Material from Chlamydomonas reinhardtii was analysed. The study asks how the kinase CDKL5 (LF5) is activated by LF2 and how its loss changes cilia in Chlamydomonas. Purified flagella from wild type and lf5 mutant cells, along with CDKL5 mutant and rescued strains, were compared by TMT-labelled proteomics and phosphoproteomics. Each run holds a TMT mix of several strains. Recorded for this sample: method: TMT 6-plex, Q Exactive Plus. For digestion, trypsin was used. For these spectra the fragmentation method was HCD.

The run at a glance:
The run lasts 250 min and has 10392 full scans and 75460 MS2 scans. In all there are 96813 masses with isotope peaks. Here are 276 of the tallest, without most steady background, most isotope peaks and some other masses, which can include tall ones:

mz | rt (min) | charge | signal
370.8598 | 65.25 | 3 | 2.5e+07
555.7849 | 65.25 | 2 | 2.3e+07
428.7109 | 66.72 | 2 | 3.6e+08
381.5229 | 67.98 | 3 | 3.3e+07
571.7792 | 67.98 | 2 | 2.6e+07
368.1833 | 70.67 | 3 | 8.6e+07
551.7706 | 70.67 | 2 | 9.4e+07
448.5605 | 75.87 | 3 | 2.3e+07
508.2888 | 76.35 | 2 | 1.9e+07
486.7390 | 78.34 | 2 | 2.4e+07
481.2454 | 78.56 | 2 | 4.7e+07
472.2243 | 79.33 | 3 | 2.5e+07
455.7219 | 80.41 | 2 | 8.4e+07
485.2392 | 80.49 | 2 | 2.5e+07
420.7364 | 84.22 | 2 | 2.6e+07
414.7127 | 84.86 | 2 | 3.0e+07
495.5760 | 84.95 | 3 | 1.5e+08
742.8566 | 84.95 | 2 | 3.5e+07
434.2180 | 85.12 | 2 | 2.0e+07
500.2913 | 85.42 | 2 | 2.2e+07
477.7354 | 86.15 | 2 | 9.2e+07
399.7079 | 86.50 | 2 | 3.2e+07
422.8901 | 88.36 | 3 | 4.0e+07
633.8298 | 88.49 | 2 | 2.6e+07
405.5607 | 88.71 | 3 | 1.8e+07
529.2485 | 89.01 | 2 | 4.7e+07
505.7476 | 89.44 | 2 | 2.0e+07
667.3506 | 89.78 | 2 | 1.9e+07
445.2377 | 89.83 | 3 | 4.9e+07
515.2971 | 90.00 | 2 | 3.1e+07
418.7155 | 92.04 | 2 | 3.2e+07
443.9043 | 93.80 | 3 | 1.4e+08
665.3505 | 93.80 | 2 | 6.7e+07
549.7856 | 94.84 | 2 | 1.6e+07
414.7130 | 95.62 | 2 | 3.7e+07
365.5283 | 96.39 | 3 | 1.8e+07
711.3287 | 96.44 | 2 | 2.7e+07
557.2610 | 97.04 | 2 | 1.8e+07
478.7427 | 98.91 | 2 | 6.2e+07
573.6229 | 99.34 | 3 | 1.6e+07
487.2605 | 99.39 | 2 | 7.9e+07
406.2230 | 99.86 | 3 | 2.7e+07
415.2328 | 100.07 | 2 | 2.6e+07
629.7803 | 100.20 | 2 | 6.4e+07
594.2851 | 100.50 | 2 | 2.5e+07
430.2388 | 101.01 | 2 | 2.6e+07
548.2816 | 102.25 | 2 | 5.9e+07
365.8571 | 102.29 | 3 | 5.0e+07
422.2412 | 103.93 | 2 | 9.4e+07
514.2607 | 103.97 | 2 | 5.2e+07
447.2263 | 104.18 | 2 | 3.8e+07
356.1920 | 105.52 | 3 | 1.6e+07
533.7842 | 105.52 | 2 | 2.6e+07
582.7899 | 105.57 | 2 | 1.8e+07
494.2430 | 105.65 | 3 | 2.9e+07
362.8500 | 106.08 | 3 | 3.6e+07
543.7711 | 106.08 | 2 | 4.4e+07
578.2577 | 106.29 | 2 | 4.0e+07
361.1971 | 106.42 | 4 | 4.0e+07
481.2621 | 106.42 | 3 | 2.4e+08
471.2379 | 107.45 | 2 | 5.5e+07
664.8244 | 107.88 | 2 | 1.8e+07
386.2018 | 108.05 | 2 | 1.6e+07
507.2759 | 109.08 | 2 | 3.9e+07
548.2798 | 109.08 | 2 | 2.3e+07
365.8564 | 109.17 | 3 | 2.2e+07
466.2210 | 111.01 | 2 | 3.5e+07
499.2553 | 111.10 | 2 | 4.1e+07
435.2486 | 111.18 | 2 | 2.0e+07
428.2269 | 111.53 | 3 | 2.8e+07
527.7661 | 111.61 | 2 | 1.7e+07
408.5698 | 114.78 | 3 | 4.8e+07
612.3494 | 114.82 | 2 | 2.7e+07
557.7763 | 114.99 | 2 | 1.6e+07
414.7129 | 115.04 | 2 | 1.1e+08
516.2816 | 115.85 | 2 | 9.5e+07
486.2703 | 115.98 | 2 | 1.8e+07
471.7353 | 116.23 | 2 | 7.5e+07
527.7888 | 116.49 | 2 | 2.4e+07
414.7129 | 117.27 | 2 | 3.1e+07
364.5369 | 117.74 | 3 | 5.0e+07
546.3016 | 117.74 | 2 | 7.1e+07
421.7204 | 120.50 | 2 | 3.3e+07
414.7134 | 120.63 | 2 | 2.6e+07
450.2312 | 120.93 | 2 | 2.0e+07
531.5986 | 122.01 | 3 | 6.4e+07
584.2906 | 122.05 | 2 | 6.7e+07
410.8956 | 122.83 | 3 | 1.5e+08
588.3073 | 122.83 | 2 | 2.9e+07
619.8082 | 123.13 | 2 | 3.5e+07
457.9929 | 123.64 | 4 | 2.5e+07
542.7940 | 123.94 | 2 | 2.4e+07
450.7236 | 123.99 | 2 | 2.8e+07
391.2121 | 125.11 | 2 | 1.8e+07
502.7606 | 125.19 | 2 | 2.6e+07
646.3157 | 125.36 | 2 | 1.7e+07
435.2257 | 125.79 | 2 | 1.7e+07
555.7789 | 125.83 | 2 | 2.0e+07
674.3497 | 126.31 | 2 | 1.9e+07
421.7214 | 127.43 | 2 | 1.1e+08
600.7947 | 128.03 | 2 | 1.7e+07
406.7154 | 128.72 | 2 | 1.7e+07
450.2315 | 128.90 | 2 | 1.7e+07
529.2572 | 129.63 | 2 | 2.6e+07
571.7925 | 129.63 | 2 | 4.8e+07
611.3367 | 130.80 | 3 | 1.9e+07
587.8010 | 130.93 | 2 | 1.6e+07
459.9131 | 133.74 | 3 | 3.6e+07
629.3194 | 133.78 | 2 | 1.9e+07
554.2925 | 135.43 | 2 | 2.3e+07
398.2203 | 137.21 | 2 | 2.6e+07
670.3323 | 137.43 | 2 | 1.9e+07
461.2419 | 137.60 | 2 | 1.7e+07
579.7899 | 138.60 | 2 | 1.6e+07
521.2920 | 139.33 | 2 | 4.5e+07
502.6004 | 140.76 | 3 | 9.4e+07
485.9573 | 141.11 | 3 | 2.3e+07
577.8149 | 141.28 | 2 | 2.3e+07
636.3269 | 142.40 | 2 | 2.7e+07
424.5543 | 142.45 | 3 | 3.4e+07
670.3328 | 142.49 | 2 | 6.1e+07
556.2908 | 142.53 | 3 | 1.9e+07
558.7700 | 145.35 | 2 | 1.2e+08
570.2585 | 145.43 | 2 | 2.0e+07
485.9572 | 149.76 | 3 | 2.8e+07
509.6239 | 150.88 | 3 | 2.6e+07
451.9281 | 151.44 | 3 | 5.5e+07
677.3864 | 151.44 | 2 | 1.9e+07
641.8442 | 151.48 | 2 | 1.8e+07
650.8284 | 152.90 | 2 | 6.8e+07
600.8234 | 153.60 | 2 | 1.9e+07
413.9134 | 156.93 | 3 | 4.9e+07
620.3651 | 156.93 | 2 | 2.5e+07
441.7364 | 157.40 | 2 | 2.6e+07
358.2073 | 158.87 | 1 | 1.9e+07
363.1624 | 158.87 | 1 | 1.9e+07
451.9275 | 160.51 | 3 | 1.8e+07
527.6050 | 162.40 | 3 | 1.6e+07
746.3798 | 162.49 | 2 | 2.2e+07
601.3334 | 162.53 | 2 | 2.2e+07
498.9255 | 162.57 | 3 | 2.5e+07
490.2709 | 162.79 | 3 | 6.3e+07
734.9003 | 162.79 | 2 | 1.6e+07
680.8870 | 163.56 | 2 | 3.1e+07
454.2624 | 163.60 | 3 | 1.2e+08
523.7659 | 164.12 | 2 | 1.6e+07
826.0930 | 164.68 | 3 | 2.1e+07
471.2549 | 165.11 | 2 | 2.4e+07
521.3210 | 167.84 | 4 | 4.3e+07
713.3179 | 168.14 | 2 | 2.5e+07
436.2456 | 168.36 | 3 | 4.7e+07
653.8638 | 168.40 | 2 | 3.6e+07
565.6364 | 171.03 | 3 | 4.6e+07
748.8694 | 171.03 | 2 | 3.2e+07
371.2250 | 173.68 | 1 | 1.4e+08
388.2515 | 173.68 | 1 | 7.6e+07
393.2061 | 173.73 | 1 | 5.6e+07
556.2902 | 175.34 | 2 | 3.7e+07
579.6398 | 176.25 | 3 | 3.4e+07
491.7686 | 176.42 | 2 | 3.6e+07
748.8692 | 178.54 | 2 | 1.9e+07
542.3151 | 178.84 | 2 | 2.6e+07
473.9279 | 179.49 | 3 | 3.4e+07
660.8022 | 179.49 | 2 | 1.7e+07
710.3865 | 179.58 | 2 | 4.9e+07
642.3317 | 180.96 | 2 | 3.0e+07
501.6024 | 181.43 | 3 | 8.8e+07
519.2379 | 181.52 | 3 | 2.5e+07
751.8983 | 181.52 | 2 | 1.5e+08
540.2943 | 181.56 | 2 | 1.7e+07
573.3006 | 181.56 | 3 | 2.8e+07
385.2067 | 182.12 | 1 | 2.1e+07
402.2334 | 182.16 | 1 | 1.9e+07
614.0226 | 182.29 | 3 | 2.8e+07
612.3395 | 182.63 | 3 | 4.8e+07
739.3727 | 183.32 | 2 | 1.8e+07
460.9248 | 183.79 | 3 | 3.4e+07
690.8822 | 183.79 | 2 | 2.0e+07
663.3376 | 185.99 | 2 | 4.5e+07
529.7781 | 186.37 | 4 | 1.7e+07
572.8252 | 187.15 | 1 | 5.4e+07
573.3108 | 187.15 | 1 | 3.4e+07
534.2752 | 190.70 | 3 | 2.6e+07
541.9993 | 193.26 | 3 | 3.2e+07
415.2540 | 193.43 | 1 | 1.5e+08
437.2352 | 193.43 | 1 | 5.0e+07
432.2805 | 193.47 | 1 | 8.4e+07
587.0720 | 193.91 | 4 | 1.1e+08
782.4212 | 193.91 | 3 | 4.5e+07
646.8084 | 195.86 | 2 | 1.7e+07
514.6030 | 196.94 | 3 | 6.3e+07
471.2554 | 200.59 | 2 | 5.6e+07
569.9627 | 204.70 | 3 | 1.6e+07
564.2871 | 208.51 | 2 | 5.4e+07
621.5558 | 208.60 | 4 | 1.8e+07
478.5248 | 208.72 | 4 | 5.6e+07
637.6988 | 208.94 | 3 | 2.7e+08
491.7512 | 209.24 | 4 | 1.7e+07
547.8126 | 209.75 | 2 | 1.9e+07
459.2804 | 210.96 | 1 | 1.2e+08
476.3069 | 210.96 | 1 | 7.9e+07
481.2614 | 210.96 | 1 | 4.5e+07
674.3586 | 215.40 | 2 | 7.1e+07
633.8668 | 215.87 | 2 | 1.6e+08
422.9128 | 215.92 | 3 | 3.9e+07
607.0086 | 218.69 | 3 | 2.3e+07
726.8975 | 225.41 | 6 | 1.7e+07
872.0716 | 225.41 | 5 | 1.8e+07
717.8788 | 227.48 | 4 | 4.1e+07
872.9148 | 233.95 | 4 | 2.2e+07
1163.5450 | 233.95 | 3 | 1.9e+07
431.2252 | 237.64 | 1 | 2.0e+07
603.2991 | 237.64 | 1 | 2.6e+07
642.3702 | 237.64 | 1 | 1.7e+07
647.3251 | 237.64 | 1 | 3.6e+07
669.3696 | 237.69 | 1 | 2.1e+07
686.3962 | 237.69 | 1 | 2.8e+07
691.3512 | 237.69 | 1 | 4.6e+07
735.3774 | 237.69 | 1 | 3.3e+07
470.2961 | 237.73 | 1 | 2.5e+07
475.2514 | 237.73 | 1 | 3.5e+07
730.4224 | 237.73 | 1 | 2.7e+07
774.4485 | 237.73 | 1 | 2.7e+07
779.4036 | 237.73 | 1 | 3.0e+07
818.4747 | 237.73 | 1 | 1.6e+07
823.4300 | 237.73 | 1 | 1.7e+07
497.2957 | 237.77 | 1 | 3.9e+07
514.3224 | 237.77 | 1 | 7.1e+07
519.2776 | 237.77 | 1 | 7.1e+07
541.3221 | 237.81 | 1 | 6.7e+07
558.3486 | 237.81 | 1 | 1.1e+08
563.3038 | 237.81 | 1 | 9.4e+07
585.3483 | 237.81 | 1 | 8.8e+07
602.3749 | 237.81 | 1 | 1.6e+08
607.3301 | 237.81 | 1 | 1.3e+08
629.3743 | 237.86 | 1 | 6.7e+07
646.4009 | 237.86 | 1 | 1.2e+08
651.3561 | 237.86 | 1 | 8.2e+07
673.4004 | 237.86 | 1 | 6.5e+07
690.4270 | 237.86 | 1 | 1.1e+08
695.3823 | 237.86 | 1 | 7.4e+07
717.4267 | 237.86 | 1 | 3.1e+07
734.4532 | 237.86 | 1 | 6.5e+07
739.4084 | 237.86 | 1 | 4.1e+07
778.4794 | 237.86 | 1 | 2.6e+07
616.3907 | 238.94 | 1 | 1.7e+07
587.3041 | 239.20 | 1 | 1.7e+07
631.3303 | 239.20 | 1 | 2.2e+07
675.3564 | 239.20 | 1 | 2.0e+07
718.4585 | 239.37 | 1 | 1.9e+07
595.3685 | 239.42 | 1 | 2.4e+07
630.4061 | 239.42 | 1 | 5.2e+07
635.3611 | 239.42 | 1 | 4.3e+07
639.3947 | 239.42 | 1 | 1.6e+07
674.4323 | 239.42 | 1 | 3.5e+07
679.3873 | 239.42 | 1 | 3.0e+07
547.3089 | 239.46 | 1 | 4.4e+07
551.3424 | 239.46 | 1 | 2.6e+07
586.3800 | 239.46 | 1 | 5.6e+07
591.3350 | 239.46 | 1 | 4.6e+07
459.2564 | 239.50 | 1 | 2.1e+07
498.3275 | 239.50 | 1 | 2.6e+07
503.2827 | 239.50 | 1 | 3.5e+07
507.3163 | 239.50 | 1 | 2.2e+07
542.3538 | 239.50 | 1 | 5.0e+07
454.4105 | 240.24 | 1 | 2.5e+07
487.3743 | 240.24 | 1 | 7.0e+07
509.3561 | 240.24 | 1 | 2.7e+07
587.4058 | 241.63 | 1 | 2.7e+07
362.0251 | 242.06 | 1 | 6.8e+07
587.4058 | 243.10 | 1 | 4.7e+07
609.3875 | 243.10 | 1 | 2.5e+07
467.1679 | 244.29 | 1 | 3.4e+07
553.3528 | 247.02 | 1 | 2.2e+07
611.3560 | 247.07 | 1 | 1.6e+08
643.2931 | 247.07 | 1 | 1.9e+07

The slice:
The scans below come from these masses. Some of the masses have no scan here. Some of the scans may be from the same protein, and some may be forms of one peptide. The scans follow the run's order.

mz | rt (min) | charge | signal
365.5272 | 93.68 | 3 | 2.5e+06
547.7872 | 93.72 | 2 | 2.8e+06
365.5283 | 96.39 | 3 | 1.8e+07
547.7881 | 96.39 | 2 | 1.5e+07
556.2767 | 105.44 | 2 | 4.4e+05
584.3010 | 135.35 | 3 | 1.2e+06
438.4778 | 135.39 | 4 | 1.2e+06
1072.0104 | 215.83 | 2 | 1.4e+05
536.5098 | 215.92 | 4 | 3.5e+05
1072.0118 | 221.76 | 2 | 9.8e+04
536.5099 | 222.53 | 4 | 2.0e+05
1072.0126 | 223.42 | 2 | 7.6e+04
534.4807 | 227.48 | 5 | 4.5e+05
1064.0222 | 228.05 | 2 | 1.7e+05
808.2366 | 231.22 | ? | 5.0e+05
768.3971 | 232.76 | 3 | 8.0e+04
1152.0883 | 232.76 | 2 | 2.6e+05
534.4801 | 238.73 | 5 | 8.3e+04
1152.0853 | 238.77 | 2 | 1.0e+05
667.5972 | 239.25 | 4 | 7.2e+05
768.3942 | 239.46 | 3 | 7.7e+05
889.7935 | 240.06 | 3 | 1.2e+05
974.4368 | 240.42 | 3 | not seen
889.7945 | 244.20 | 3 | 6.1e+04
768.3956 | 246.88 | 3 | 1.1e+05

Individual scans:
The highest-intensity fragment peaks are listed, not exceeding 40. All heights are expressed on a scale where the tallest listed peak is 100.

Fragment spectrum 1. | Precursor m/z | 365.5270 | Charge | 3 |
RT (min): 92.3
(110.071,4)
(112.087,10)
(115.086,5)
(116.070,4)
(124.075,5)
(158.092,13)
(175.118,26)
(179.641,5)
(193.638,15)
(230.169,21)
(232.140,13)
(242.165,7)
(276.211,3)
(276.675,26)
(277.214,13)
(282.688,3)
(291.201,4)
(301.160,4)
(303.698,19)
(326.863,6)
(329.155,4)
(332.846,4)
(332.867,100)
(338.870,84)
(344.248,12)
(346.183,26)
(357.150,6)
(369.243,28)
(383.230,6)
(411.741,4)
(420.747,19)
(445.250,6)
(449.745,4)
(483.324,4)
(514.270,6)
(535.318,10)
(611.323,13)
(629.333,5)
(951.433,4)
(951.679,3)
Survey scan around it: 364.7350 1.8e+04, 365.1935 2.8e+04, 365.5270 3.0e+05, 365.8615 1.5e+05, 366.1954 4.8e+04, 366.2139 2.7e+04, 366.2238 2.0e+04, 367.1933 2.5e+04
Labelled peaks: 175.12 is y1, 232.14 is y2, 346.18 is y3, 445.25 is y4, 193.64 is b1^2, 483.32 is b2, 242.17 is b2^2, 158.09 is y1-NH3, 329.16 is y3-NH3, 514.27 is y5-H3PO4, 611.32 is y6-H3PO4, 276.68 is b3-H3PO4^2, 383.23 is b5-H3PO4^2, 411.74 is b6-H3PO4^2, 332.87 is p-H3PO4^3, 112.09 is Imm-R-NH3, 230.17 is whole tag
Putative peptide: (+229.16)-RPS(+79.97)VNGR (0.99)
Protein: Flagellar associated protein (CHLRE_14g614850v5, A0A2K3CXH6)

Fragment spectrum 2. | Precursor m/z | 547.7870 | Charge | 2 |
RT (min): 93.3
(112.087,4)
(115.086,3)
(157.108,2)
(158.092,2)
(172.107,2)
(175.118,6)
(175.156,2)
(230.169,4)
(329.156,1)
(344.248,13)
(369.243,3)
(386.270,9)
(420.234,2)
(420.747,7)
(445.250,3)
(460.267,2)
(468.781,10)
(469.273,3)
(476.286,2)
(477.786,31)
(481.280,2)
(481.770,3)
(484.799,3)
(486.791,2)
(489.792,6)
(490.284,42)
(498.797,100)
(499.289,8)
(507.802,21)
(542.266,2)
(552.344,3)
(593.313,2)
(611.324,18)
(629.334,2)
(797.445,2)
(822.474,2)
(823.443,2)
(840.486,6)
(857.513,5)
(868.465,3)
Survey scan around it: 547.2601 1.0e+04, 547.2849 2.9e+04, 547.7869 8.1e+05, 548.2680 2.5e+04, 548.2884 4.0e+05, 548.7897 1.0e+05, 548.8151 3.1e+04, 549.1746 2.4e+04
Labelled peaks: 175.12 is y1, 445.25 is y4, 386.27 is b1, 157.11 is y1-H2O, 158.09 is y1-NH3, 329.16 is y3-NH3, 611.32 is y6-H3PO4, 552.34 is b3-H3PO4, 822.47 is b6-H3PO4, 498.80 is p-H3PO4^2, 112.09 is Imm-R-NH3, 230.17 is whole tag
Putative peptide: (+229.16)-RPS(+79.97)VNGR (0.95)
Protein: Flagellar associated protein (CHLRE_14g614850v5, A0A2K3CXH6)

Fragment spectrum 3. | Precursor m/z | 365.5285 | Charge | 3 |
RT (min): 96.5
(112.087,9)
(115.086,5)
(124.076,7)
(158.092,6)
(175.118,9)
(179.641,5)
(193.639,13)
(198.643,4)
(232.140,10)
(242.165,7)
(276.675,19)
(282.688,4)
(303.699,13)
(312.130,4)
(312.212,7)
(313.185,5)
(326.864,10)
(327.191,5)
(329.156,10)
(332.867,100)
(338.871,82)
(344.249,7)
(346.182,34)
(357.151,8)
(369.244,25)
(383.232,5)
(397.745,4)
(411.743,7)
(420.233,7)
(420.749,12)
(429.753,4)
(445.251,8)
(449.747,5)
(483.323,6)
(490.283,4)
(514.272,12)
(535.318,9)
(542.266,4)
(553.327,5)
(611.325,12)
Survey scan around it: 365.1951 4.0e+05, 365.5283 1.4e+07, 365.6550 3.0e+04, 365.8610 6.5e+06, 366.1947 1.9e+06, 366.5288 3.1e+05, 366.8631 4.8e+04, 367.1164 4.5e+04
Same precursor as scan 1, but 4 min later. Shared peaks include scan 1's b1^2, b2, b2^2, y1, y2, y3 and y4.
Labelled peaks: 175.12 is y1, 232.14 is y2, 346.18 is y3, 445.25 is y4, 193.64 is b1^2, 483.32 is b2, 242.17 is b2^2, 158.09 is y1-NH3, 329.16 is y3-NH3, 514.27 is y5-H3PO4, 611.33 is y6-H3PO4, 276.68 is b3-H3PO4^2, 383.23 is b5-H3PO4^2, 411.74 is b6-H3PO4^2, 332.87 is p-H3PO4^3, 112.09 is Imm-R-NH3
Putative peptide: (+229.16)-RPS(+79.97)VNGR (0.99)
Protein: Flagellar associated protein (CHLRE_14g614850v5, A0A2K3CXH6)

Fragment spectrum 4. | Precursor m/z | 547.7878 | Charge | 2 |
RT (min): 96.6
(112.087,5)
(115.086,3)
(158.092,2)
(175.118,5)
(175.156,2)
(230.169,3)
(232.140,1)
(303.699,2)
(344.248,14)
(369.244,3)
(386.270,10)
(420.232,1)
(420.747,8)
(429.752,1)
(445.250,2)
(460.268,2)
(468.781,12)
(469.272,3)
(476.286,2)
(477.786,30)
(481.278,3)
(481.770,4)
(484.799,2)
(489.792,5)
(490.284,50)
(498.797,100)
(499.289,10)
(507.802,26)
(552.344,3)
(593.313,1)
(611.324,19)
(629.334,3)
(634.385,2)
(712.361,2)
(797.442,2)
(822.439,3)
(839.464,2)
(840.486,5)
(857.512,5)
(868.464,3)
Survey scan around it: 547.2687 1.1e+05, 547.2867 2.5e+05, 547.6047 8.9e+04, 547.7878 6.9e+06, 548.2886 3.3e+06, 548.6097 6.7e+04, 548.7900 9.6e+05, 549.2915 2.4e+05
Same precursor as scan 2, but 3 min later. Shared peaks include scan 2's b1, y1 and y4.
Labelled peaks: 175.12 is y1, 232.14 is y2, 445.25 is y4, 386.27 is b1, 158.09 is y1-NH3, 611.32 is y6-H3PO4, 552.34 is b3-H3PO4, 498.80 is p-H3PO4^2, 112.09 is Imm-R-NH3, 230.17 is whole tag
Putative peptide: (+229.16)-RPS(+79.97)VNGR (0.98)
Protein: Flagellar associated protein (CHLRE_14g614850v5, A0A2K3CXH6)

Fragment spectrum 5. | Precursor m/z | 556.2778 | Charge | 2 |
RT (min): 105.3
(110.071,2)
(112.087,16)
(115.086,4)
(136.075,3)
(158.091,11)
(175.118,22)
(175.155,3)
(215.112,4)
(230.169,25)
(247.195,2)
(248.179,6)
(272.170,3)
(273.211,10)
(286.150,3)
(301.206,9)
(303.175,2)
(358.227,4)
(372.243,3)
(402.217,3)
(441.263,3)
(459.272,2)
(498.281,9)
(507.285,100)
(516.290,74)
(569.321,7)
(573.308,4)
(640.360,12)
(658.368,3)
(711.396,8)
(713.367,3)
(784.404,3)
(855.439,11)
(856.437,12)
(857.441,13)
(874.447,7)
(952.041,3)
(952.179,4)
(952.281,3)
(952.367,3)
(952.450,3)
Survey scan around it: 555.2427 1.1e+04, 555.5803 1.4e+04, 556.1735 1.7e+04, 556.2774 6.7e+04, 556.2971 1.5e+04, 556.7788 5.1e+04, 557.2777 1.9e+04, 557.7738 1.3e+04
Labelled peaks: 175.12 is y1, 303.18 is y3, 516.29 is y6, 573.31 is y7, 301.21 is b1, 372.24 is b2, 158.09 is y1-NH3, 215.11 is y2-NH3, 286.15 is y3-NH3, 713.37 is y9-H3PO4, 441.26 is b3-H3PO4, 498.28 is b4-H3PO4, 569.32 is b5-H3PO4, 640.36 is b6-H3PO4, 711.40 is b7-H3PO4, 273.21 is a1, 507.29 is p-H3PO4^2, 112.09 is Imm-R-NH3, 230.17 is whole tag
Putative peptide: (+229.16)-AAS(+79.97)GAAAAGR (0.99)
Protein: Flagellar associated protein (CHLRE_14g614850v5, A0A2K3CXH6)

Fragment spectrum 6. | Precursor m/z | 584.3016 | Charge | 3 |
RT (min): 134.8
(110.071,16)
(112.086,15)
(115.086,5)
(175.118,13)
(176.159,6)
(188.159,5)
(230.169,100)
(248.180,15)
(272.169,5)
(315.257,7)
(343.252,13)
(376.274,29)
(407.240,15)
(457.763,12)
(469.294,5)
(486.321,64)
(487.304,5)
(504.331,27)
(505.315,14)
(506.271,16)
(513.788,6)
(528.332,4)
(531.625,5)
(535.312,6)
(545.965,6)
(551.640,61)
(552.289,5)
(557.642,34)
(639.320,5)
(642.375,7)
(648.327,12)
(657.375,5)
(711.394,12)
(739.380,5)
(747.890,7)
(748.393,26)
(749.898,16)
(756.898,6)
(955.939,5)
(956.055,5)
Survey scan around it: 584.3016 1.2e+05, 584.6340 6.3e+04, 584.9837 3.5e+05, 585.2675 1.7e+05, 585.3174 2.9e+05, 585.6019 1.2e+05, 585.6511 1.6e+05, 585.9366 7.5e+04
Labelled peaks: 376.27 is y1, 505.32 is y2, 642.38 is y3, 343.25 is b1, 528.33 is b3, 657.38 is b4, 407.24 is b5^2, 487.30 is y2-H2O, 711.39 is y4-H3PO4, 506.27 is b7-H3PO4^2, 639.32 is b9-H3PO4^2, 315.26 is a1, 551.64 is p-H3PO4^3, 110.07 is Imm-H, 112.09 is Imm-R-NH3, 230.17 is whole tag
Putative peptide: (+229.16)-LNAERES(+79.97)HEK(+229.16) (0.99)
Protein: Dynein regulatory complex subunit 3 (DRC3, A8IVX2)

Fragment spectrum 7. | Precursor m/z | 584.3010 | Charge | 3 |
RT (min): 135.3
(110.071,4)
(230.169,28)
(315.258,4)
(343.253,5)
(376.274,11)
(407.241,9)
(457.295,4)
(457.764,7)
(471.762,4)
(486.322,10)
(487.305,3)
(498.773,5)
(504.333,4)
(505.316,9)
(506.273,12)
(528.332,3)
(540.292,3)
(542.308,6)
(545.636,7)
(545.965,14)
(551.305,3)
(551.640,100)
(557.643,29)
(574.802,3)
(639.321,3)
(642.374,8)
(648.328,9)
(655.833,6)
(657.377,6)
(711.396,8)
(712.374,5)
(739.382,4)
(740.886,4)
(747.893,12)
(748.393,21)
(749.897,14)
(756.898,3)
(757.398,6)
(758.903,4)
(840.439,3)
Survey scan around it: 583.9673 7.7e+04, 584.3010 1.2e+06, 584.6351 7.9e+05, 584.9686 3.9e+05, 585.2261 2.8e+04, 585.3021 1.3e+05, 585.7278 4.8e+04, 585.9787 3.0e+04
Same precursor as scan 6. Recurring here: scan 6's b1, b3, b4, b5^2, y1, y2 and y3.
Labelled peaks: 376.27 is y1, 505.32 is y2, 642.37 is y3, 343.25 is b1, 457.30 is b2, 528.33 is b3, 657.38 is b4, 407.24 is b5^2, 471.76 is b6^2, 487.31 is y2-H2O, 711.40 is y4-H3PO4, 840.44 is y5-H3PO4, 498.77 is y6-H3PO4^2, 655.83 is y9-H3PO4^2, 506.27 is b7-H3PO4^2, 574.80 is b8-H3PO4^2, 639.32 is b9-H3PO4^2, 315.26 is a1, 551.64 is p-H3PO4^3, 110.07 is Imm-H, 230.17 is whole tag
Putative peptide: (+229.16)-LNAERES(+79.97)HEK(+229.16) (0.99)
Protein: Dynein regulatory complex subunit 3 (DRC3, A8IVX2)

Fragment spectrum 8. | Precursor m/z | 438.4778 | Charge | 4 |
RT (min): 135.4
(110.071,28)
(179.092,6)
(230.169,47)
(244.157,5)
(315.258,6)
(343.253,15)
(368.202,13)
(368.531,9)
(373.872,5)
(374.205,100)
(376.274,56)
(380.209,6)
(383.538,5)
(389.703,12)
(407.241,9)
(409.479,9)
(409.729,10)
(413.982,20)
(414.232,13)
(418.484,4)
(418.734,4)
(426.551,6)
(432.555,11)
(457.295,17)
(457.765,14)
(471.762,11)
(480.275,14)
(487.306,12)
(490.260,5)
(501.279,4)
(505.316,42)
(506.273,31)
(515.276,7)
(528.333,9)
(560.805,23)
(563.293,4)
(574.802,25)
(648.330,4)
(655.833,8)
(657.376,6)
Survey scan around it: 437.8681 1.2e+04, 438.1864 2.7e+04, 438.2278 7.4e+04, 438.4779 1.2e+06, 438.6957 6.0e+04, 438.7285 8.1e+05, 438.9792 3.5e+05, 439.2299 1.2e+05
The same neutral mass as scan 6, at another charge. Shared peaks include that scan's b1, b3, b4, b5^2, y1 and y2.
Labelled peaks: 376.27 is y1, 505.32 is y2, 343.25 is b1, 457.30 is b2, 528.33 is b3, 657.38 is b4, 407.24 is b5^2, 471.76 is b6^2, 487.31 is y2-H2O, 244.16 is y2-H2O^2, 563.29 is y7-H3PO4^2, 655.83 is y9-H3PO4^2, 506.27 is b7-H3PO4^2, 574.80 is b8-H3PO4^2, 315.26 is a1, 413.98 is p-H3PO4^4, 110.07 is Imm-H, 230.17 is whole tag, 414.23 is p-H3PO4^4 isotope
Putative peptide: (+229.16)-LNAERES(+79.97)HEK(+229.16) (0.99)
Protein: Dynein regulatory complex subunit 3 (DRC3, A8IVX2)

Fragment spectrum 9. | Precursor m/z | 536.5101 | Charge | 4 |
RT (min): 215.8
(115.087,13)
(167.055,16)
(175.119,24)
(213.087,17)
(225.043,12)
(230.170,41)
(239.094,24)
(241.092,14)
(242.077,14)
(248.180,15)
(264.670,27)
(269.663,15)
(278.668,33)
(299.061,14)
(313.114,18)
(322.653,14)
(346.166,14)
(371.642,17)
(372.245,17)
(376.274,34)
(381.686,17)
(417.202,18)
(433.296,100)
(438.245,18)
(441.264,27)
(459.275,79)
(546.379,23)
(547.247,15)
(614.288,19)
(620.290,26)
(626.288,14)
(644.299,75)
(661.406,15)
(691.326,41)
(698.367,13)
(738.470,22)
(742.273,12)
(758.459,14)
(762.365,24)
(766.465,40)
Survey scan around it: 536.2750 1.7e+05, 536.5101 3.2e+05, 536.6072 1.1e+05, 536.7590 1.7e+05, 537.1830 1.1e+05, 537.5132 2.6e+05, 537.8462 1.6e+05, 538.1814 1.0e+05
Labelled peaks: 376.27 is y1, 433.30 is y2, 546.38 is y3, 661.41 is y4, 758.46 is y5, 620.29 is b4, 691.33 is b5, 762.37 is b6, 698.37 is b6-CH4SO, 230.17 is whole tag
Putative peptide: (+229.16)-M(+15.99)DGAAAAAAAGS(+79.97)DPDLGK(+229.16) (0.90)
Protein: Flagellar associated protein (CHLRE_14g614850v5, A0A2K3CXH6)

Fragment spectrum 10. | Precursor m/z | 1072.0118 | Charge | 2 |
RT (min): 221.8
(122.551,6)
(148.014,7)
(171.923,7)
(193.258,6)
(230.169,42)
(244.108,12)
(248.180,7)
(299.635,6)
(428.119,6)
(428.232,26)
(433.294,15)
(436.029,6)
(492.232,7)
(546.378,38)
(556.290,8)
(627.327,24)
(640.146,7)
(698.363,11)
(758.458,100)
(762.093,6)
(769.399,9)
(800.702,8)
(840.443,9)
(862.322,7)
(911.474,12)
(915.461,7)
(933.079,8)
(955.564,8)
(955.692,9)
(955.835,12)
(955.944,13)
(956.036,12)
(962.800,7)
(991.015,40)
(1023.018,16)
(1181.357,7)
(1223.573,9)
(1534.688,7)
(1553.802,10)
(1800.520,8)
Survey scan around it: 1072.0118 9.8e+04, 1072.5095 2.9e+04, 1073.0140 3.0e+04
Same neutral mass as scan 9, in a different charge state, but 6 min later. Recurring here: scan 9's y2, y3 and y5.
Labelled peaks: 433.29 is y2, 546.38 is y3, 758.46 is y5, 492.23 is b2, 1553.80 is y16-H3PO4, 428.23 is b2-CH4SO, 556.29 is b4-CH4SO, 627.33 is b5-CH4SO, 698.36 is b6-CH4SO, 769.40 is b7-CH4SO, 840.44 is b8-CH4SO, 911.47 is b9-CH4SO, 1023.02 is p-H3PO4^2, 230.17 is whole tag
Putative peptide: (+229.16)-M(+15.99)DGAAAAAAAGS(+79.97)DPDLGK(+229.16) (0.60)
Protein: Flagellar associated protein (CHLRE_14g614850v5, A0A2K3CXH6), if the peptide is right

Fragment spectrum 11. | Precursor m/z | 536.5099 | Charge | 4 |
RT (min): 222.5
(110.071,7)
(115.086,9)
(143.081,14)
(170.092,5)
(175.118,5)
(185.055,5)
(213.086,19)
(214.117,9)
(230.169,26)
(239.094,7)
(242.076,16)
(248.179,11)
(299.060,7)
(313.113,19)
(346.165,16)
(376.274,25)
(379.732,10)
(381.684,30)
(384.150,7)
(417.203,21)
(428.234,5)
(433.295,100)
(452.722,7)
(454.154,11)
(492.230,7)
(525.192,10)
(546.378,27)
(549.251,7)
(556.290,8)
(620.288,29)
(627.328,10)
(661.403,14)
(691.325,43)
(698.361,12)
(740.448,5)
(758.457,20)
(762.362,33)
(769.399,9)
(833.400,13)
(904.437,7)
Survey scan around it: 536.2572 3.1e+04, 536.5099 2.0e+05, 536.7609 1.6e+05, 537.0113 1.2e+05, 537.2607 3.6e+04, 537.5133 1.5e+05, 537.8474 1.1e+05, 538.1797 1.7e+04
Same precursor as scan 9, but 7 min later. Recurring here: scan 9's b4, b5, b6, y1, y2, y3, y4 and y5.
Labelled peaks: 376.27 is y1, 433.30 is y2, 546.38 is y3, 661.40 is y4, 758.46 is y5, 379.73 is y5^2, 492.23 is b2, 549.25 is b3, 620.29 is b4, 691.33 is b5, 762.36 is b6, 833.40 is b7, 904.44 is b8, 740.45 is y5-H2O, 428.23 is b2-CH4SO, 556.29 is b4-CH4SO, 627.33 is b5-CH4SO, 698.36 is b6-CH4SO, 769.40 is b7-CH4SO, 115.09 is int AA-CO, 143.08 is int AA, 213.09 is int DP, 214.12 is int AAA, 230.17 is whole tag
Putative peptide: (+229.16)-M(+15.99)DGAAAAAAAGS(+79.97)DPDLGK(+229.16) (0.99)
Protein: Flagellar associated protein (CHLRE_14g614850v5, A0A2K3CXH6)

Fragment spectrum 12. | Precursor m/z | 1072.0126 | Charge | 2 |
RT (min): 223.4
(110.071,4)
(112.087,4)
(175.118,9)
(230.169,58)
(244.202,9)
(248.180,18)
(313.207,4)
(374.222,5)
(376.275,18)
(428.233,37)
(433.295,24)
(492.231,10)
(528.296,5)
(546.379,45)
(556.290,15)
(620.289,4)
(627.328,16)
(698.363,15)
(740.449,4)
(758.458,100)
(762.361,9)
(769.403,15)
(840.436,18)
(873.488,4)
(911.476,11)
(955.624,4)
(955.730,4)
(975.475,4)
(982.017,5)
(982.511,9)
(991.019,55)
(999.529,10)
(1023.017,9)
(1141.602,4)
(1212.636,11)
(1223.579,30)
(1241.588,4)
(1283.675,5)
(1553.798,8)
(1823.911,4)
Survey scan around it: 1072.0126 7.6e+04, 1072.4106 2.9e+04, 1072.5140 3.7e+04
The same neutral mass as scan 11, at another charge. The peaks in common include that scan's b2, b4, b6, y1, y2, y3 and y5.
Labelled peaks: 376.28 is y1, 433.30 is y2, 546.38 is y3, 758.46 is y5, 873.49 is y6, 492.23 is b2, 620.29 is b4, 762.36 is b6, 975.48 is b9, 740.45 is y5-H2O, 999.53 is y8-H3PO4, 1141.60 is y10-H3PO4, 1212.64 is y11-H3PO4, 1283.68 is y12-H3PO4, 1553.80 is y16-H3PO4, 428.23 is b2-CH4SO, 556.29 is b4-CH4SO, 627.33 is b5-CH4SO, 698.36 is b6-CH4SO, 769.40 is b7-CH4SO, 840.44 is b8-CH4SO, 911.48 is b9-CH4SO, 982.51 is b10-CH4SO, 1023.02 is p-H3PO4^2, 230.17 is whole tag
Putative peptide: (+229.16)-M(+15.99)DGAAAAAAAGS(+79.97)DPDLGK(+229.16) (0.99)
Protein: Flagellar associated protein (CHLRE_14g614850v5, A0A2K3CXH6)

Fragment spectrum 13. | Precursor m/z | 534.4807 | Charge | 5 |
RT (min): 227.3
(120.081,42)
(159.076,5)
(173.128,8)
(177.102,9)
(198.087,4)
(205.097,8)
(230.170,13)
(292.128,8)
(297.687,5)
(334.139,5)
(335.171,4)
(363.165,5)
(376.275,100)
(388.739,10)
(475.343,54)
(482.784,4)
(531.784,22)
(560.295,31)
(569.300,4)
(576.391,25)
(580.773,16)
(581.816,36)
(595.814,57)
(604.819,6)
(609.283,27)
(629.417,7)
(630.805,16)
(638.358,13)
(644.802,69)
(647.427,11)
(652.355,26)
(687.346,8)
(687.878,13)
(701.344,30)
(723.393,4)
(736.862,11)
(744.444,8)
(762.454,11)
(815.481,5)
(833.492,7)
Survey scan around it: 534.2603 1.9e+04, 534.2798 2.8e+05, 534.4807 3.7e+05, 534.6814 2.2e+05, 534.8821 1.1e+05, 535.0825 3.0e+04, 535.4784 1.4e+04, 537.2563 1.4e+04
Labelled peaks: 376.28 is y1, 475.34 is y2, 576.39 is y3, 647.43 is y4, 762.45 is y5, 833.49 is y6, 297.69 is b3^2, 580.77 is b9^2, 609.28 is b10^2, 644.80 is b11^2, 701.34 is b12^2, 736.86 is b13^2, 629.42 is y4-H2O, 744.44 is y5-H2O, 815.48 is y6-H2O, 388.74 is b5-H3PO4^2, 531.78 is b9-H3PO4^2, 560.30 is b10-H3PO4^2, 595.81 is b11-H3PO4^2, 652.36 is b12-H3PO4^2, 687.88 is b13-H3PO4^2, 723.39 is b14-H3PO4^2, 159.08 is int AS, 177.10 is int GF-CO, 205.10 is int GF, 292.13 is int SGF, 334.14 is int FAD, 363.17 is int ASGF, 120.08 is Imm-F, 230.17 is whole tag
Putative peptide: (+229.16)-AHRIS(+79.97)GGGDGALAASGFADATVK(+229.16) selected as M+1 (0.99)
Protein: Flagellar associated protein (CHLRE_14g614850v5, A0A2K3CXH6)

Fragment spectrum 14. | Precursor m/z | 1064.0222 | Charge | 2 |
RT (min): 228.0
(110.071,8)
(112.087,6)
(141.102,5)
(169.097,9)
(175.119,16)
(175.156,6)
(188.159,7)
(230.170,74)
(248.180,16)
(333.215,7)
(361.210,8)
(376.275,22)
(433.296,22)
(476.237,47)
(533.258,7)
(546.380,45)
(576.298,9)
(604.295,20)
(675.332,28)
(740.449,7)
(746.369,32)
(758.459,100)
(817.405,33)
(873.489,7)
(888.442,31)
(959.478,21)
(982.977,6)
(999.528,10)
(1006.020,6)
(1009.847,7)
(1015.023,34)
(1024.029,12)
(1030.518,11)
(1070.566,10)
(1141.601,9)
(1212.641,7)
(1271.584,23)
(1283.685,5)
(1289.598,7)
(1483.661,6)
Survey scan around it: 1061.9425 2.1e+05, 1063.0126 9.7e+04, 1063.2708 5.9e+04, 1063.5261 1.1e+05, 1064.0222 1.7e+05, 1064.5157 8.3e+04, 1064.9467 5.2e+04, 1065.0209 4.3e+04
Relative to scan 11, this peptide measures about 15.98 Da lighter. Recurring here: scan 11's y1, y2, y3 and y5. Shifted by that mass: that scan's b3 to 533.26, b4 to 604.30, b5 to 675.33, b6 to 746.37, b7 to 817.41.
Labelled peaks: 376.28 is y1, 433.30 is y2, 546.38 is y3, 758.46 is y5, 873.49 is y6, 361.21 is b1, 476.24 is b2, 533.26 is b3, 604.30 is b4, 675.33 is b5, 746.37 is b6, 817.41 is b7, 888.44 is b8, 959.48 is b9, 1030.52 is b10, 740.45 is y5-H2O, 999.53 is y8-H3PO4, 1070.57 is y9-H3PO4, 1141.60 is y10-H3PO4, 1212.64 is y11-H3PO4, 1283.69 is y12-H3PO4, 1271.58 is b13-H3PO4, 1483.66 is b15-H3PO4, 333.22 is a1, 576.30 is a4, 1015.02 is p-H3PO4^2, 230.17 is whole tag
Putative peptide: (+229.16)-MDGAAAAAAAGS(+79.97)DPDLGK(+229.16) (0.90)
Protein: Flagellar associated protein (CHLRE_14g614850v5, A0A2K3CXH6)

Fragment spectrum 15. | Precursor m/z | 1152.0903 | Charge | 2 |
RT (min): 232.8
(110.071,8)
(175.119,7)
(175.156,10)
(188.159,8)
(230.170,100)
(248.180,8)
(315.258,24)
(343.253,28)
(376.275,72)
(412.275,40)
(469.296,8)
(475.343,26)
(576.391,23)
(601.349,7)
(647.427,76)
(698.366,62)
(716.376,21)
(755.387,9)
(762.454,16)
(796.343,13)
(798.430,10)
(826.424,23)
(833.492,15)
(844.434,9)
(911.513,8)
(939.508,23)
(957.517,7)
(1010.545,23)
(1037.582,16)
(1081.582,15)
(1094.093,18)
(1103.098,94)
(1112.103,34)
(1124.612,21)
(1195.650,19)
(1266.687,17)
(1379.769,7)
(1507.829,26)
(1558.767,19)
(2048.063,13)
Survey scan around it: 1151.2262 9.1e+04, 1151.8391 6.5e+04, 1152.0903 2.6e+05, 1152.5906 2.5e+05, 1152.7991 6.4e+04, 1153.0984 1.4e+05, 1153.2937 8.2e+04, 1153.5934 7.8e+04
Labelled peaks: 376.28 is y1, 475.34 is y2, 576.39 is y3, 647.43 is y4, 762.45 is y5, 833.49 is y6, 1037.58 is y8, 1124.61 is y9, 1195.65 is y10, 1266.69 is y11, 1379.77 is y12, 1507.83 is y14, 343.25 is b1, 796.34 is b6, 412.28 is b2-H3PO4, 469.30 is b3-H3PO4, 698.37 is b6-H3PO4, 755.39 is b7-H3PO4, 826.42 is b8-H3PO4, 939.51 is b9-H3PO4, 1010.55 is b10-H3PO4, 1081.58 is b11-H3PO4, 1558.77 is b16-H3PO4, 315.26 is a1, 1103.10 is p-H3PO4^2, 230.17 is whole tag
Putative peptide: (+229.16)-IS(+79.97)GGGDGALAASGFADATVK(+229.16) (0.99)
Protein: Flagellar associated protein (CHLRE_14g614850v5, A0A2K3CXH6)

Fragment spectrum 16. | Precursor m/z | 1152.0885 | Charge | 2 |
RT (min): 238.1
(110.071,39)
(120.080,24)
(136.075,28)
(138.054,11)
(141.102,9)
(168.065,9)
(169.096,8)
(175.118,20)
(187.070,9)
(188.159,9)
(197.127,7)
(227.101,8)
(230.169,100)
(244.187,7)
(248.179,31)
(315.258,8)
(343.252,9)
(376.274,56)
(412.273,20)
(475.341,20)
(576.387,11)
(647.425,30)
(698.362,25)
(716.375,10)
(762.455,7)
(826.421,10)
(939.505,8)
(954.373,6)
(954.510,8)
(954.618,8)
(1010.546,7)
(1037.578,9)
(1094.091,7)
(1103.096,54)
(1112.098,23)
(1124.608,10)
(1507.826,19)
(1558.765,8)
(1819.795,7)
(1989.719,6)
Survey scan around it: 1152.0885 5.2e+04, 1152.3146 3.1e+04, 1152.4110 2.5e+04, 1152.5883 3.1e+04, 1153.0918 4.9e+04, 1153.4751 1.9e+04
The same precursor as scan 15, but 5 min later. The peaks in common include that scan's y1, y2, y3, y4, y5, y8, y9 and y14.
Labelled peaks: 376.27 is y1, 475.34 is y2, 576.39 is y3, 647.43 is y4, 762.46 is y5, 1037.58 is y8, 1124.61 is y9, 1507.83 is y14, 343.25 is b1, 412.27 is b2-H3PO4, 698.36 is b6-H3PO4, 826.42 is b8-H3PO4, 939.51 is b9-H3PO4, 1010.55 is b10-H3PO4, 1558.77 is b16-H3PO4, 315.26 is a1, 1103.10 is p-H3PO4^2, 187.07 is int AD, 120.08 is Imm-F, 230.17 is whole tag
Putative peptide: (+229.16)-IS(+79.97)GGGDGALAASGFADATVK(+229.16) (0.99)
Protein: Flagellar associated protein (CHLRE_14g614850v5, A0A2K3CXH6)

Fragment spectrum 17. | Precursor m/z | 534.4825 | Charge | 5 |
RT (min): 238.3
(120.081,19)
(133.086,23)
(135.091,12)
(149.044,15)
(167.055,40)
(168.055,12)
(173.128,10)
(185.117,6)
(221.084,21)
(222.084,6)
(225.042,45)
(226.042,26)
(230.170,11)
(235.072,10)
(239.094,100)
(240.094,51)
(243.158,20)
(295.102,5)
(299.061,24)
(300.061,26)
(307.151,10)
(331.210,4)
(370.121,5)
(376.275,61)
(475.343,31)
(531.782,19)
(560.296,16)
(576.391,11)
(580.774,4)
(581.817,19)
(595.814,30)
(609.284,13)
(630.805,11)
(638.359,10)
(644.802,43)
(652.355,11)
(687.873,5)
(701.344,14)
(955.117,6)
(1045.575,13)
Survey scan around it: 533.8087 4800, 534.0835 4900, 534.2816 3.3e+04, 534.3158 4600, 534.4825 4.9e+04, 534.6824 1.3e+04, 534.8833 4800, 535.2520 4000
Labelled peaks: 376.28 is y1, 475.34 is y2, 576.39 is y3, 580.77 is b9^2, 609.28 is b10^2, 644.80 is b11^2, 701.34 is b12^2, 531.78 is b9-H3PO4^2, 560.30 is b10-H3PO4^2, 595.81 is b11-H3PO4^2, 652.36 is b12-H3PO4^2, 687.87 is b13-H3PO4^2, 120.08 is Imm-F, 230.17 is whole tag
Putative peptide: (+229.16)-AHRIS(+79.97)GGGDGALAASGFADATVK(+229.16) selected as M+1 (0.90)
Protein: Flagellar associated protein (CHLRE_14g614850v5, A0A2K3CXH6)

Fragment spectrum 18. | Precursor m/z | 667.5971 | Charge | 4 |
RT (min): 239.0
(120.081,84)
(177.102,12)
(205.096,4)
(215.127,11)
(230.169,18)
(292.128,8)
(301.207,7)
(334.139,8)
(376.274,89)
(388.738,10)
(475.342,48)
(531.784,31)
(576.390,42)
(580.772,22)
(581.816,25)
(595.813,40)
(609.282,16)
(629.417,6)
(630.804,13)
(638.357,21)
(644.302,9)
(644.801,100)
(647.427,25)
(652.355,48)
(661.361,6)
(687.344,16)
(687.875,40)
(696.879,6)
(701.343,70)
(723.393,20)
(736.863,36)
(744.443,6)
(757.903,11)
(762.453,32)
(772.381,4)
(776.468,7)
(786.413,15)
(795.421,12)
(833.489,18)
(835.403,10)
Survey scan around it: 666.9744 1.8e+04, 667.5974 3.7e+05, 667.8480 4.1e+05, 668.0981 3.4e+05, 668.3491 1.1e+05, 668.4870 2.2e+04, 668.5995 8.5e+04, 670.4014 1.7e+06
Compared with scan 15, the neutral mass is about 364.19 Da heavier. The peaks in common include that scan's y1, y2, y3, y4, y5 and y6.
Labelled peaks: 376.27 is y1, 475.34 is y2, 576.39 is y3, 647.43 is y4, 762.45 is y5, 833.49 is y6, 301.21 is b1, 580.77 is b9^2, 609.28 is b10^2, 644.80 is b11^2, 701.34 is b12^2, 736.86 is b13^2, 772.38 is b14^2, 629.42 is y4-H2O, 744.44 is y5-H2O, 776.47 is b5-H3PO4, 388.74 is b5-H3PO4^2, 531.78 is b9-H3PO4^2, 595.81 is b11-H3PO4^2, 652.36 is b12-H3PO4^2, 687.88 is b13-H3PO4^2, 723.39 is b14-H3PO4^2, 795.42 is b16-H3PO4^2, 835.40 is b16-H2O^2, 177.10 is int GF-CO, 205.10 is int GF, 292.13 is int SGF, 334.14 is int FAD, 120.08 is Imm-F, 230.17 is whole tag
Putative peptide: (+229.16)-AHRIS(+79.97)GGGDGALAASGFADATVK(+229.16) (0.99)
Protein: Flagellar associated protein (CHLRE_14g614850v5, A0A2K3CXH6)

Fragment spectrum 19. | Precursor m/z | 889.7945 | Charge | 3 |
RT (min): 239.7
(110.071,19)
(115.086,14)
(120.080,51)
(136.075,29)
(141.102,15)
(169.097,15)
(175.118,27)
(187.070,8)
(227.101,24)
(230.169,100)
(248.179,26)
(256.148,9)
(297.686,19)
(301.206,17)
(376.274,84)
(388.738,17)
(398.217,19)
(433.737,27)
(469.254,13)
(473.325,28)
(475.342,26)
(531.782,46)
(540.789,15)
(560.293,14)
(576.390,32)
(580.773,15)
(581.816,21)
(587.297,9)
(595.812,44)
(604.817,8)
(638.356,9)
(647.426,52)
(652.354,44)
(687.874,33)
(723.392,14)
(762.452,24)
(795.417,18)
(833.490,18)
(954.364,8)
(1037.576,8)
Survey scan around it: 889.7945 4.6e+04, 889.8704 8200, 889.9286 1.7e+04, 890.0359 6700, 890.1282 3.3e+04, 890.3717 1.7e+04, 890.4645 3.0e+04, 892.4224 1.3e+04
Same neutral mass as scan 18, in a different charge state. Shared peaks include scan 18's b1, b9^2, y1, y2, y3, y4, y5 and y6.
Labelled peaks: 376.27 is y1, 475.34 is y2, 576.39 is y3, 647.43 is y4, 762.45 is y5, 833.49 is y6, 1037.58 is y8, 301.21 is b1, 297.69 is b3^2, 580.77 is b9^2, 388.74 is b5-H3PO4^2, 531.78 is b9-H3PO4^2, 560.29 is b10-H3PO4^2, 595.81 is b11-H3PO4^2, 652.35 is b12-H3PO4^2, 687.87 is b13-H3PO4^2, 723.39 is b14-H3PO4^2, 795.42 is b16-H3PO4^2, 187.07 is int AD, 110.07 is Imm-H, 120.08 is Imm-F, 230.17 is whole tag
Putative peptide: (+229.16)-AHRIS(+79.97)GGGDGALAASGFADATVK(+229.16) (0.99)
Protein: Flagellar associated protein (CHLRE_14g614850v5, A0A2K3CXH6)

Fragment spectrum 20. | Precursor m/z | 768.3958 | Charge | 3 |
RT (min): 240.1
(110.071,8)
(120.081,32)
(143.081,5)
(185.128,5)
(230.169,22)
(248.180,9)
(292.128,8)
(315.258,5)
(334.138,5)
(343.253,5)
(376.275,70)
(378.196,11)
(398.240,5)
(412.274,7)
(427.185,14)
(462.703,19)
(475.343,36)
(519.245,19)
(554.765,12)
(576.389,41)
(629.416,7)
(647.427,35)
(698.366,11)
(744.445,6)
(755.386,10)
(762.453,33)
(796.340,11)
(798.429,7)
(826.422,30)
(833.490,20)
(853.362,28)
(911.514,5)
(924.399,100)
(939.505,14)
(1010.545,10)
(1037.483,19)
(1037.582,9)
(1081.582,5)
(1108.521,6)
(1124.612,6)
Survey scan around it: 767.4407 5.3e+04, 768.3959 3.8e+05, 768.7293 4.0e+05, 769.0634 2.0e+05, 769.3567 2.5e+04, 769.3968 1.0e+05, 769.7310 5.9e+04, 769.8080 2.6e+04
Same neutral mass as scan 15, in a different charge state, but 7 min later. Recurring here: that scan's y1, y2, y3, y4, y5, y6, y8 and y9.
Labelled peaks: 376.28 is y1, 475.34 is y2, 576.39 is y3, 647.43 is y4, 762.45 is y5, 833.49 is y6, 1037.58 is y8, 1124.61 is y9, 343.25 is b1, 796.34 is b6, 853.36 is b7, 924.40 is b8, 1037.48 is b9, 1108.52 is b10, 629.42 is y4-H2O, 744.45 is y5-H2O, 412.27 is b2-H3PO4, 698.37 is b6-H3PO4, 755.39 is b7-H3PO4, 826.42 is b8-H3PO4, 939.51 is b9-H3PO4, 1010.55 is b10-H3PO4, 1081.58 is b11-H3PO4, 315.26 is a1, 143.08 is int AA, 185.13 is int AL, 292.13 is int SGF, 334.14 is int FAD, 120.08 is Imm-F, 230.17 is whole tag
Putative peptide: (+229.16)-IS(+79.97)GGGDGALAASGFADATVK(+229.16) (0.99)
Protein: Flagellar associated protein (CHLRE_14g614850v5, A0A2K3CXH6)

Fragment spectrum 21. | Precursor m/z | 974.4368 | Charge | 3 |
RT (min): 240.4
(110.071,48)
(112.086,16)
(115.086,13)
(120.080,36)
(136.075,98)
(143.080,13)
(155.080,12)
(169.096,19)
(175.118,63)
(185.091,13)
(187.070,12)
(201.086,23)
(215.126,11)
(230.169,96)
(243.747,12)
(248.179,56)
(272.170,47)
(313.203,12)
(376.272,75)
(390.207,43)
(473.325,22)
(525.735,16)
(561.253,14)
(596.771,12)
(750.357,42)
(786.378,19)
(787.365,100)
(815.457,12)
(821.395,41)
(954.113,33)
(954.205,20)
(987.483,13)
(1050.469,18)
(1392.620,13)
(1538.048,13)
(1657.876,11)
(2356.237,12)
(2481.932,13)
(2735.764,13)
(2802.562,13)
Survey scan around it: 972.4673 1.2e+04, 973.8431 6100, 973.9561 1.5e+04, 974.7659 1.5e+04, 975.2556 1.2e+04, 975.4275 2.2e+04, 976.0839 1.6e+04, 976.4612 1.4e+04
Labelled peaks: 175.12 is y1, 390.21 is y4, 787.37 is y9, 987.48 is y11, 750.36 is b6, 821.40 is b7, 1050.47 is b10, 1392.62 is b14, 115.09 is int AA-CO, 143.08 is int AA, 155.08 is int PG, 187.07 is int DA, 201.09 is int AE, 112.09 is Imm-R-NH3, 120.08 is Imm-F, 136.08 is Imm-Y, 230.17 is whole tag
Putative peptide: (+229.16)-GGAYGDAGGDAAEAVES(+79.97)FSLPGGAN(+0.98)GASR (0.90)
Protein: Flagellar associated protein (CHLRE_14g614850v5, A0A2K3CXH6)

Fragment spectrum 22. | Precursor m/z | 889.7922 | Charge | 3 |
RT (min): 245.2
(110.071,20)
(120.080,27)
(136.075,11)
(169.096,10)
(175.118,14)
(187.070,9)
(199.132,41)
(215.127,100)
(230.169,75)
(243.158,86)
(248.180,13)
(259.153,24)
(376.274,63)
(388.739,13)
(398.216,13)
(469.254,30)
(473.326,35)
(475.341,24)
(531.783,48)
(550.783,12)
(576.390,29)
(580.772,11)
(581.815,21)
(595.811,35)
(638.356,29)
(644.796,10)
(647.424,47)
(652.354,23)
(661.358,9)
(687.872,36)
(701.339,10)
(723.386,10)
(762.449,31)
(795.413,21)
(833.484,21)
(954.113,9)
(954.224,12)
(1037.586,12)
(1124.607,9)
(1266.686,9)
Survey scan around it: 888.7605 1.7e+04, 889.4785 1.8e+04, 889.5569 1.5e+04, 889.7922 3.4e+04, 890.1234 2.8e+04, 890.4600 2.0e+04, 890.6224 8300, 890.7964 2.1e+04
The same neutral mass as scan 18, at another charge, but 6 min later. Recurring here: that scan's b11^2, b12^2, y1, y2, y3, y4, y5 and y6.
Labelled peaks: 376.27 is y1, 475.34 is y2, 576.39 is y3, 647.42 is y4, 762.45 is y5, 833.48 is y6, 1037.59 is y8, 1124.61 is y9, 1266.69 is y11, 580.77 is b9^2, 644.80 is b11^2, 701.34 is b12^2, 388.74 is b5-H3PO4^2, 531.78 is b9-H3PO4^2, 595.81 is b11-H3PO4^2, 652.35 is b12-H3PO4^2, 687.87 is b13-H3PO4^2, 723.39 is b14-H3PO4^2, 795.41 is b16-H3PO4^2, 187.07 is int AD, 110.07 is Imm-H, 120.08 is Imm-F, 230.17 is whole tag
Putative peptide: (+229.16)-AHRIS(+79.97)GGGDGALAASGFADATVK(+229.16) (0.99)
Protein: Flagellar associated protein (CHLRE_14g614850v5, A0A2K3CXH6)

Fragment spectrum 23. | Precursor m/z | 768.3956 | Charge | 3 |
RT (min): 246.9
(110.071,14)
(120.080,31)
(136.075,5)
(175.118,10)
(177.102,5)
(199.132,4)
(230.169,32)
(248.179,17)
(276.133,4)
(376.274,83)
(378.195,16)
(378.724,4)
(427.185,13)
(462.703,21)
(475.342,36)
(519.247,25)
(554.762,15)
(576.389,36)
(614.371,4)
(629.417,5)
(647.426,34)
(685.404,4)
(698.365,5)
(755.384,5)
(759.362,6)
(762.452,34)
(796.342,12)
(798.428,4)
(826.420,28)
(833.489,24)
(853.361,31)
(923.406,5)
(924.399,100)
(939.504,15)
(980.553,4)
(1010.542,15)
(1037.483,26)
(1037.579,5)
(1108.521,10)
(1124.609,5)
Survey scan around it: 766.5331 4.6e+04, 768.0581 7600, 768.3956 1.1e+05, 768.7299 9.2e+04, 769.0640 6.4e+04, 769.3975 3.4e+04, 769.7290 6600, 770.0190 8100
Same precursor as scan 20, but 7 min later. Recurring here: scan 20's y1, y2, y3, y4, y5, y6, y8 and y9.
Labelled peaks: 376.27 is y1, 475.34 is y2, 576.39 is y3, 647.43 is y4, 762.45 is y5, 833.49 is y6, 980.55 is y7, 1037.58 is y8, 1124.61 is y9, 796.34 is b6, 853.36 is b7, 924.40 is b8, 1037.48 is b9, 1108.52 is b10, 629.42 is y4-H2O, 698.37 is b6-H3PO4, 755.38 is b7-H3PO4, 826.42 is b8-H3PO4, 939.50 is b9-H3PO4, 1010.54 is b10-H3PO4, 276.13 is int GFA, 120.08 is Imm-F, 230.17 is whole tag
Putative peptide: (+229.16)-IS(+79.97)GGGDGALAASGFADATVK(+229.16) (0.99)
Protein: Flagellar associated protein (CHLRE_14g614850v5, A0A2K3CXH6)

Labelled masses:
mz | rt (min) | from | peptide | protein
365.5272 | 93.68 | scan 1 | (+229.16)-RPS(+79.97)VNGR | Flagellar associated protein (A0A2K3CXH6)
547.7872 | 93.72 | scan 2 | (+229.16)-RPS(+79.97)VNGR | Flagellar associated protein (A0A2K3CXH6)
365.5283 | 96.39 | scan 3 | (+229.16)-RPS(+79.97)VNGR | Flagellar associated protein (A0A2K3CXH6)
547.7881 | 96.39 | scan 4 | (+229.16)-RPS(+79.97)VNGR | Flagellar associated protein (A0A2K3CXH6)
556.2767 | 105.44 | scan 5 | (+229.16)-AAS(+79.97)GAAAAGR | Flagellar associated protein (A0A2K3CXH6)
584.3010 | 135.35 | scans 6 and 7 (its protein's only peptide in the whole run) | (+229.16)-LNAERES(+79.97)HEK(+229.16) | DRC3 (rests on one peptide)
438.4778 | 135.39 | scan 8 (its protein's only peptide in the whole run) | (+229.16)-LNAERES(+79.97)HEK(+229.16) | DRC3 (rests on one peptide)
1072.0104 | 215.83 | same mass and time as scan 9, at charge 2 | (+229.16)-M(+15.99)DGAAAAAAAGS(+79.97)DPDLGK(+229.16) | Flagellar associated protein (A0A2K3CXH6)
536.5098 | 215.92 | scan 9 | (+229.16)-M(+15.99)DGAAAAAAAGS(+79.97)DPDLGK(+229.16) | Flagellar associated protein (A0A2K3CXH6)
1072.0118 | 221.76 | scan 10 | (+229.16)-M(+15.99)DGAAAAAAAGS(+79.97)DPDLGK(+229.16) (uncertain) | Flagellar associated protein (A0A2K3CXH6), if the peptide is right
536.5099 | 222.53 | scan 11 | (+229.16)-M(+15.99)DGAAAAAAAGS(+79.97)DPDLGK(+229.16) | Flagellar associated protein (A0A2K3CXH6)
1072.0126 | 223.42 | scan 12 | (+229.16)-M(+15.99)DGAAAAAAAGS(+79.97)DPDLGK(+229.16) | Flagellar associated protein (A0A2K3CXH6)
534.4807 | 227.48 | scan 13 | (+229.16)-AHRIS(+79.97)GGGDGALAASGFADATVK(+229.16) selected as M+1 | Flagellar associated protein (A0A2K3CXH6)
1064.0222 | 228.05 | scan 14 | (+229.16)-MDGAAAAAAAGS(+79.97)DPDLGK(+229.16) | Flagellar associated protein (A0A2K3CXH6)
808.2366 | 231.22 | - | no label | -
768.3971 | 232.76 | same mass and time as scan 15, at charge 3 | (+229.16)-IS(+79.97)GGGDGALAASGFADATVK(+229.16) | Flagellar associated protein (A0A2K3CXH6)
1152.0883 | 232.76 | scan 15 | (+229.16)-IS(+79.97)GGGDGALAASGFADATVK(+229.16) | Flagellar associated protein (A0A2K3CXH6)
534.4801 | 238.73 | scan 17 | (+229.16)-AHRIS(+79.97)GGGDGALAASGFADATVK(+229.16) selected as M+1 | Flagellar associated protein (A0A2K3CXH6)
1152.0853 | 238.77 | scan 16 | (+229.16)-IS(+79.97)GGGDGALAASGFADATVK(+229.16) | Flagellar associated protein (A0A2K3CXH6)
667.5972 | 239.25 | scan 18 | (+229.16)-AHRIS(+79.97)GGGDGALAASGFADATVK(+229.16) | Flagellar associated protein (A0A2K3CXH6)
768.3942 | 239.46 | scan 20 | (+229.16)-IS(+79.97)GGGDGALAASGFADATVK(+229.16) | Flagellar associated protein (A0A2K3CXH6)
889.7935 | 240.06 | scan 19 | (+229.16)-AHRIS(+79.97)GGGDGALAASGFADATVK(+229.16) | Flagellar associated protein (A0A2K3CXH6)
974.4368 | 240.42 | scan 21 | (+229.16)-GGAYGDAGGDAAEAVES(+79.97)FSLPGGAN(+0.98)GASR | Flagellar associated protein (A0A2K3CXH6)
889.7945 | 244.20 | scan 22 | (+229.16)-AHRIS(+79.97)GGGDGALAASGFADATVK(+229.16) | Flagellar associated protein (A0A2K3CXH6)
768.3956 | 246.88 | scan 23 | (+229.16)-IS(+79.97)GGGDGALAASGFADATVK(+229.16) | Flagellar associated protein (A0A2K3CXH6)

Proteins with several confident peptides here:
- Scans 1, 2, 3, 4, 5, 9, 11, 12, 13, 14, 15, 16, 17, 18, 19, 20, 21, 22 and 23: 6 peptides of Flagellar associated protein (CHLRE_14g614850v5, A0A2K3CXH6). These scans cover residues 729-746, 766-824 and 1053-1062 of its 2057 residues. Scan 10 may belong here too.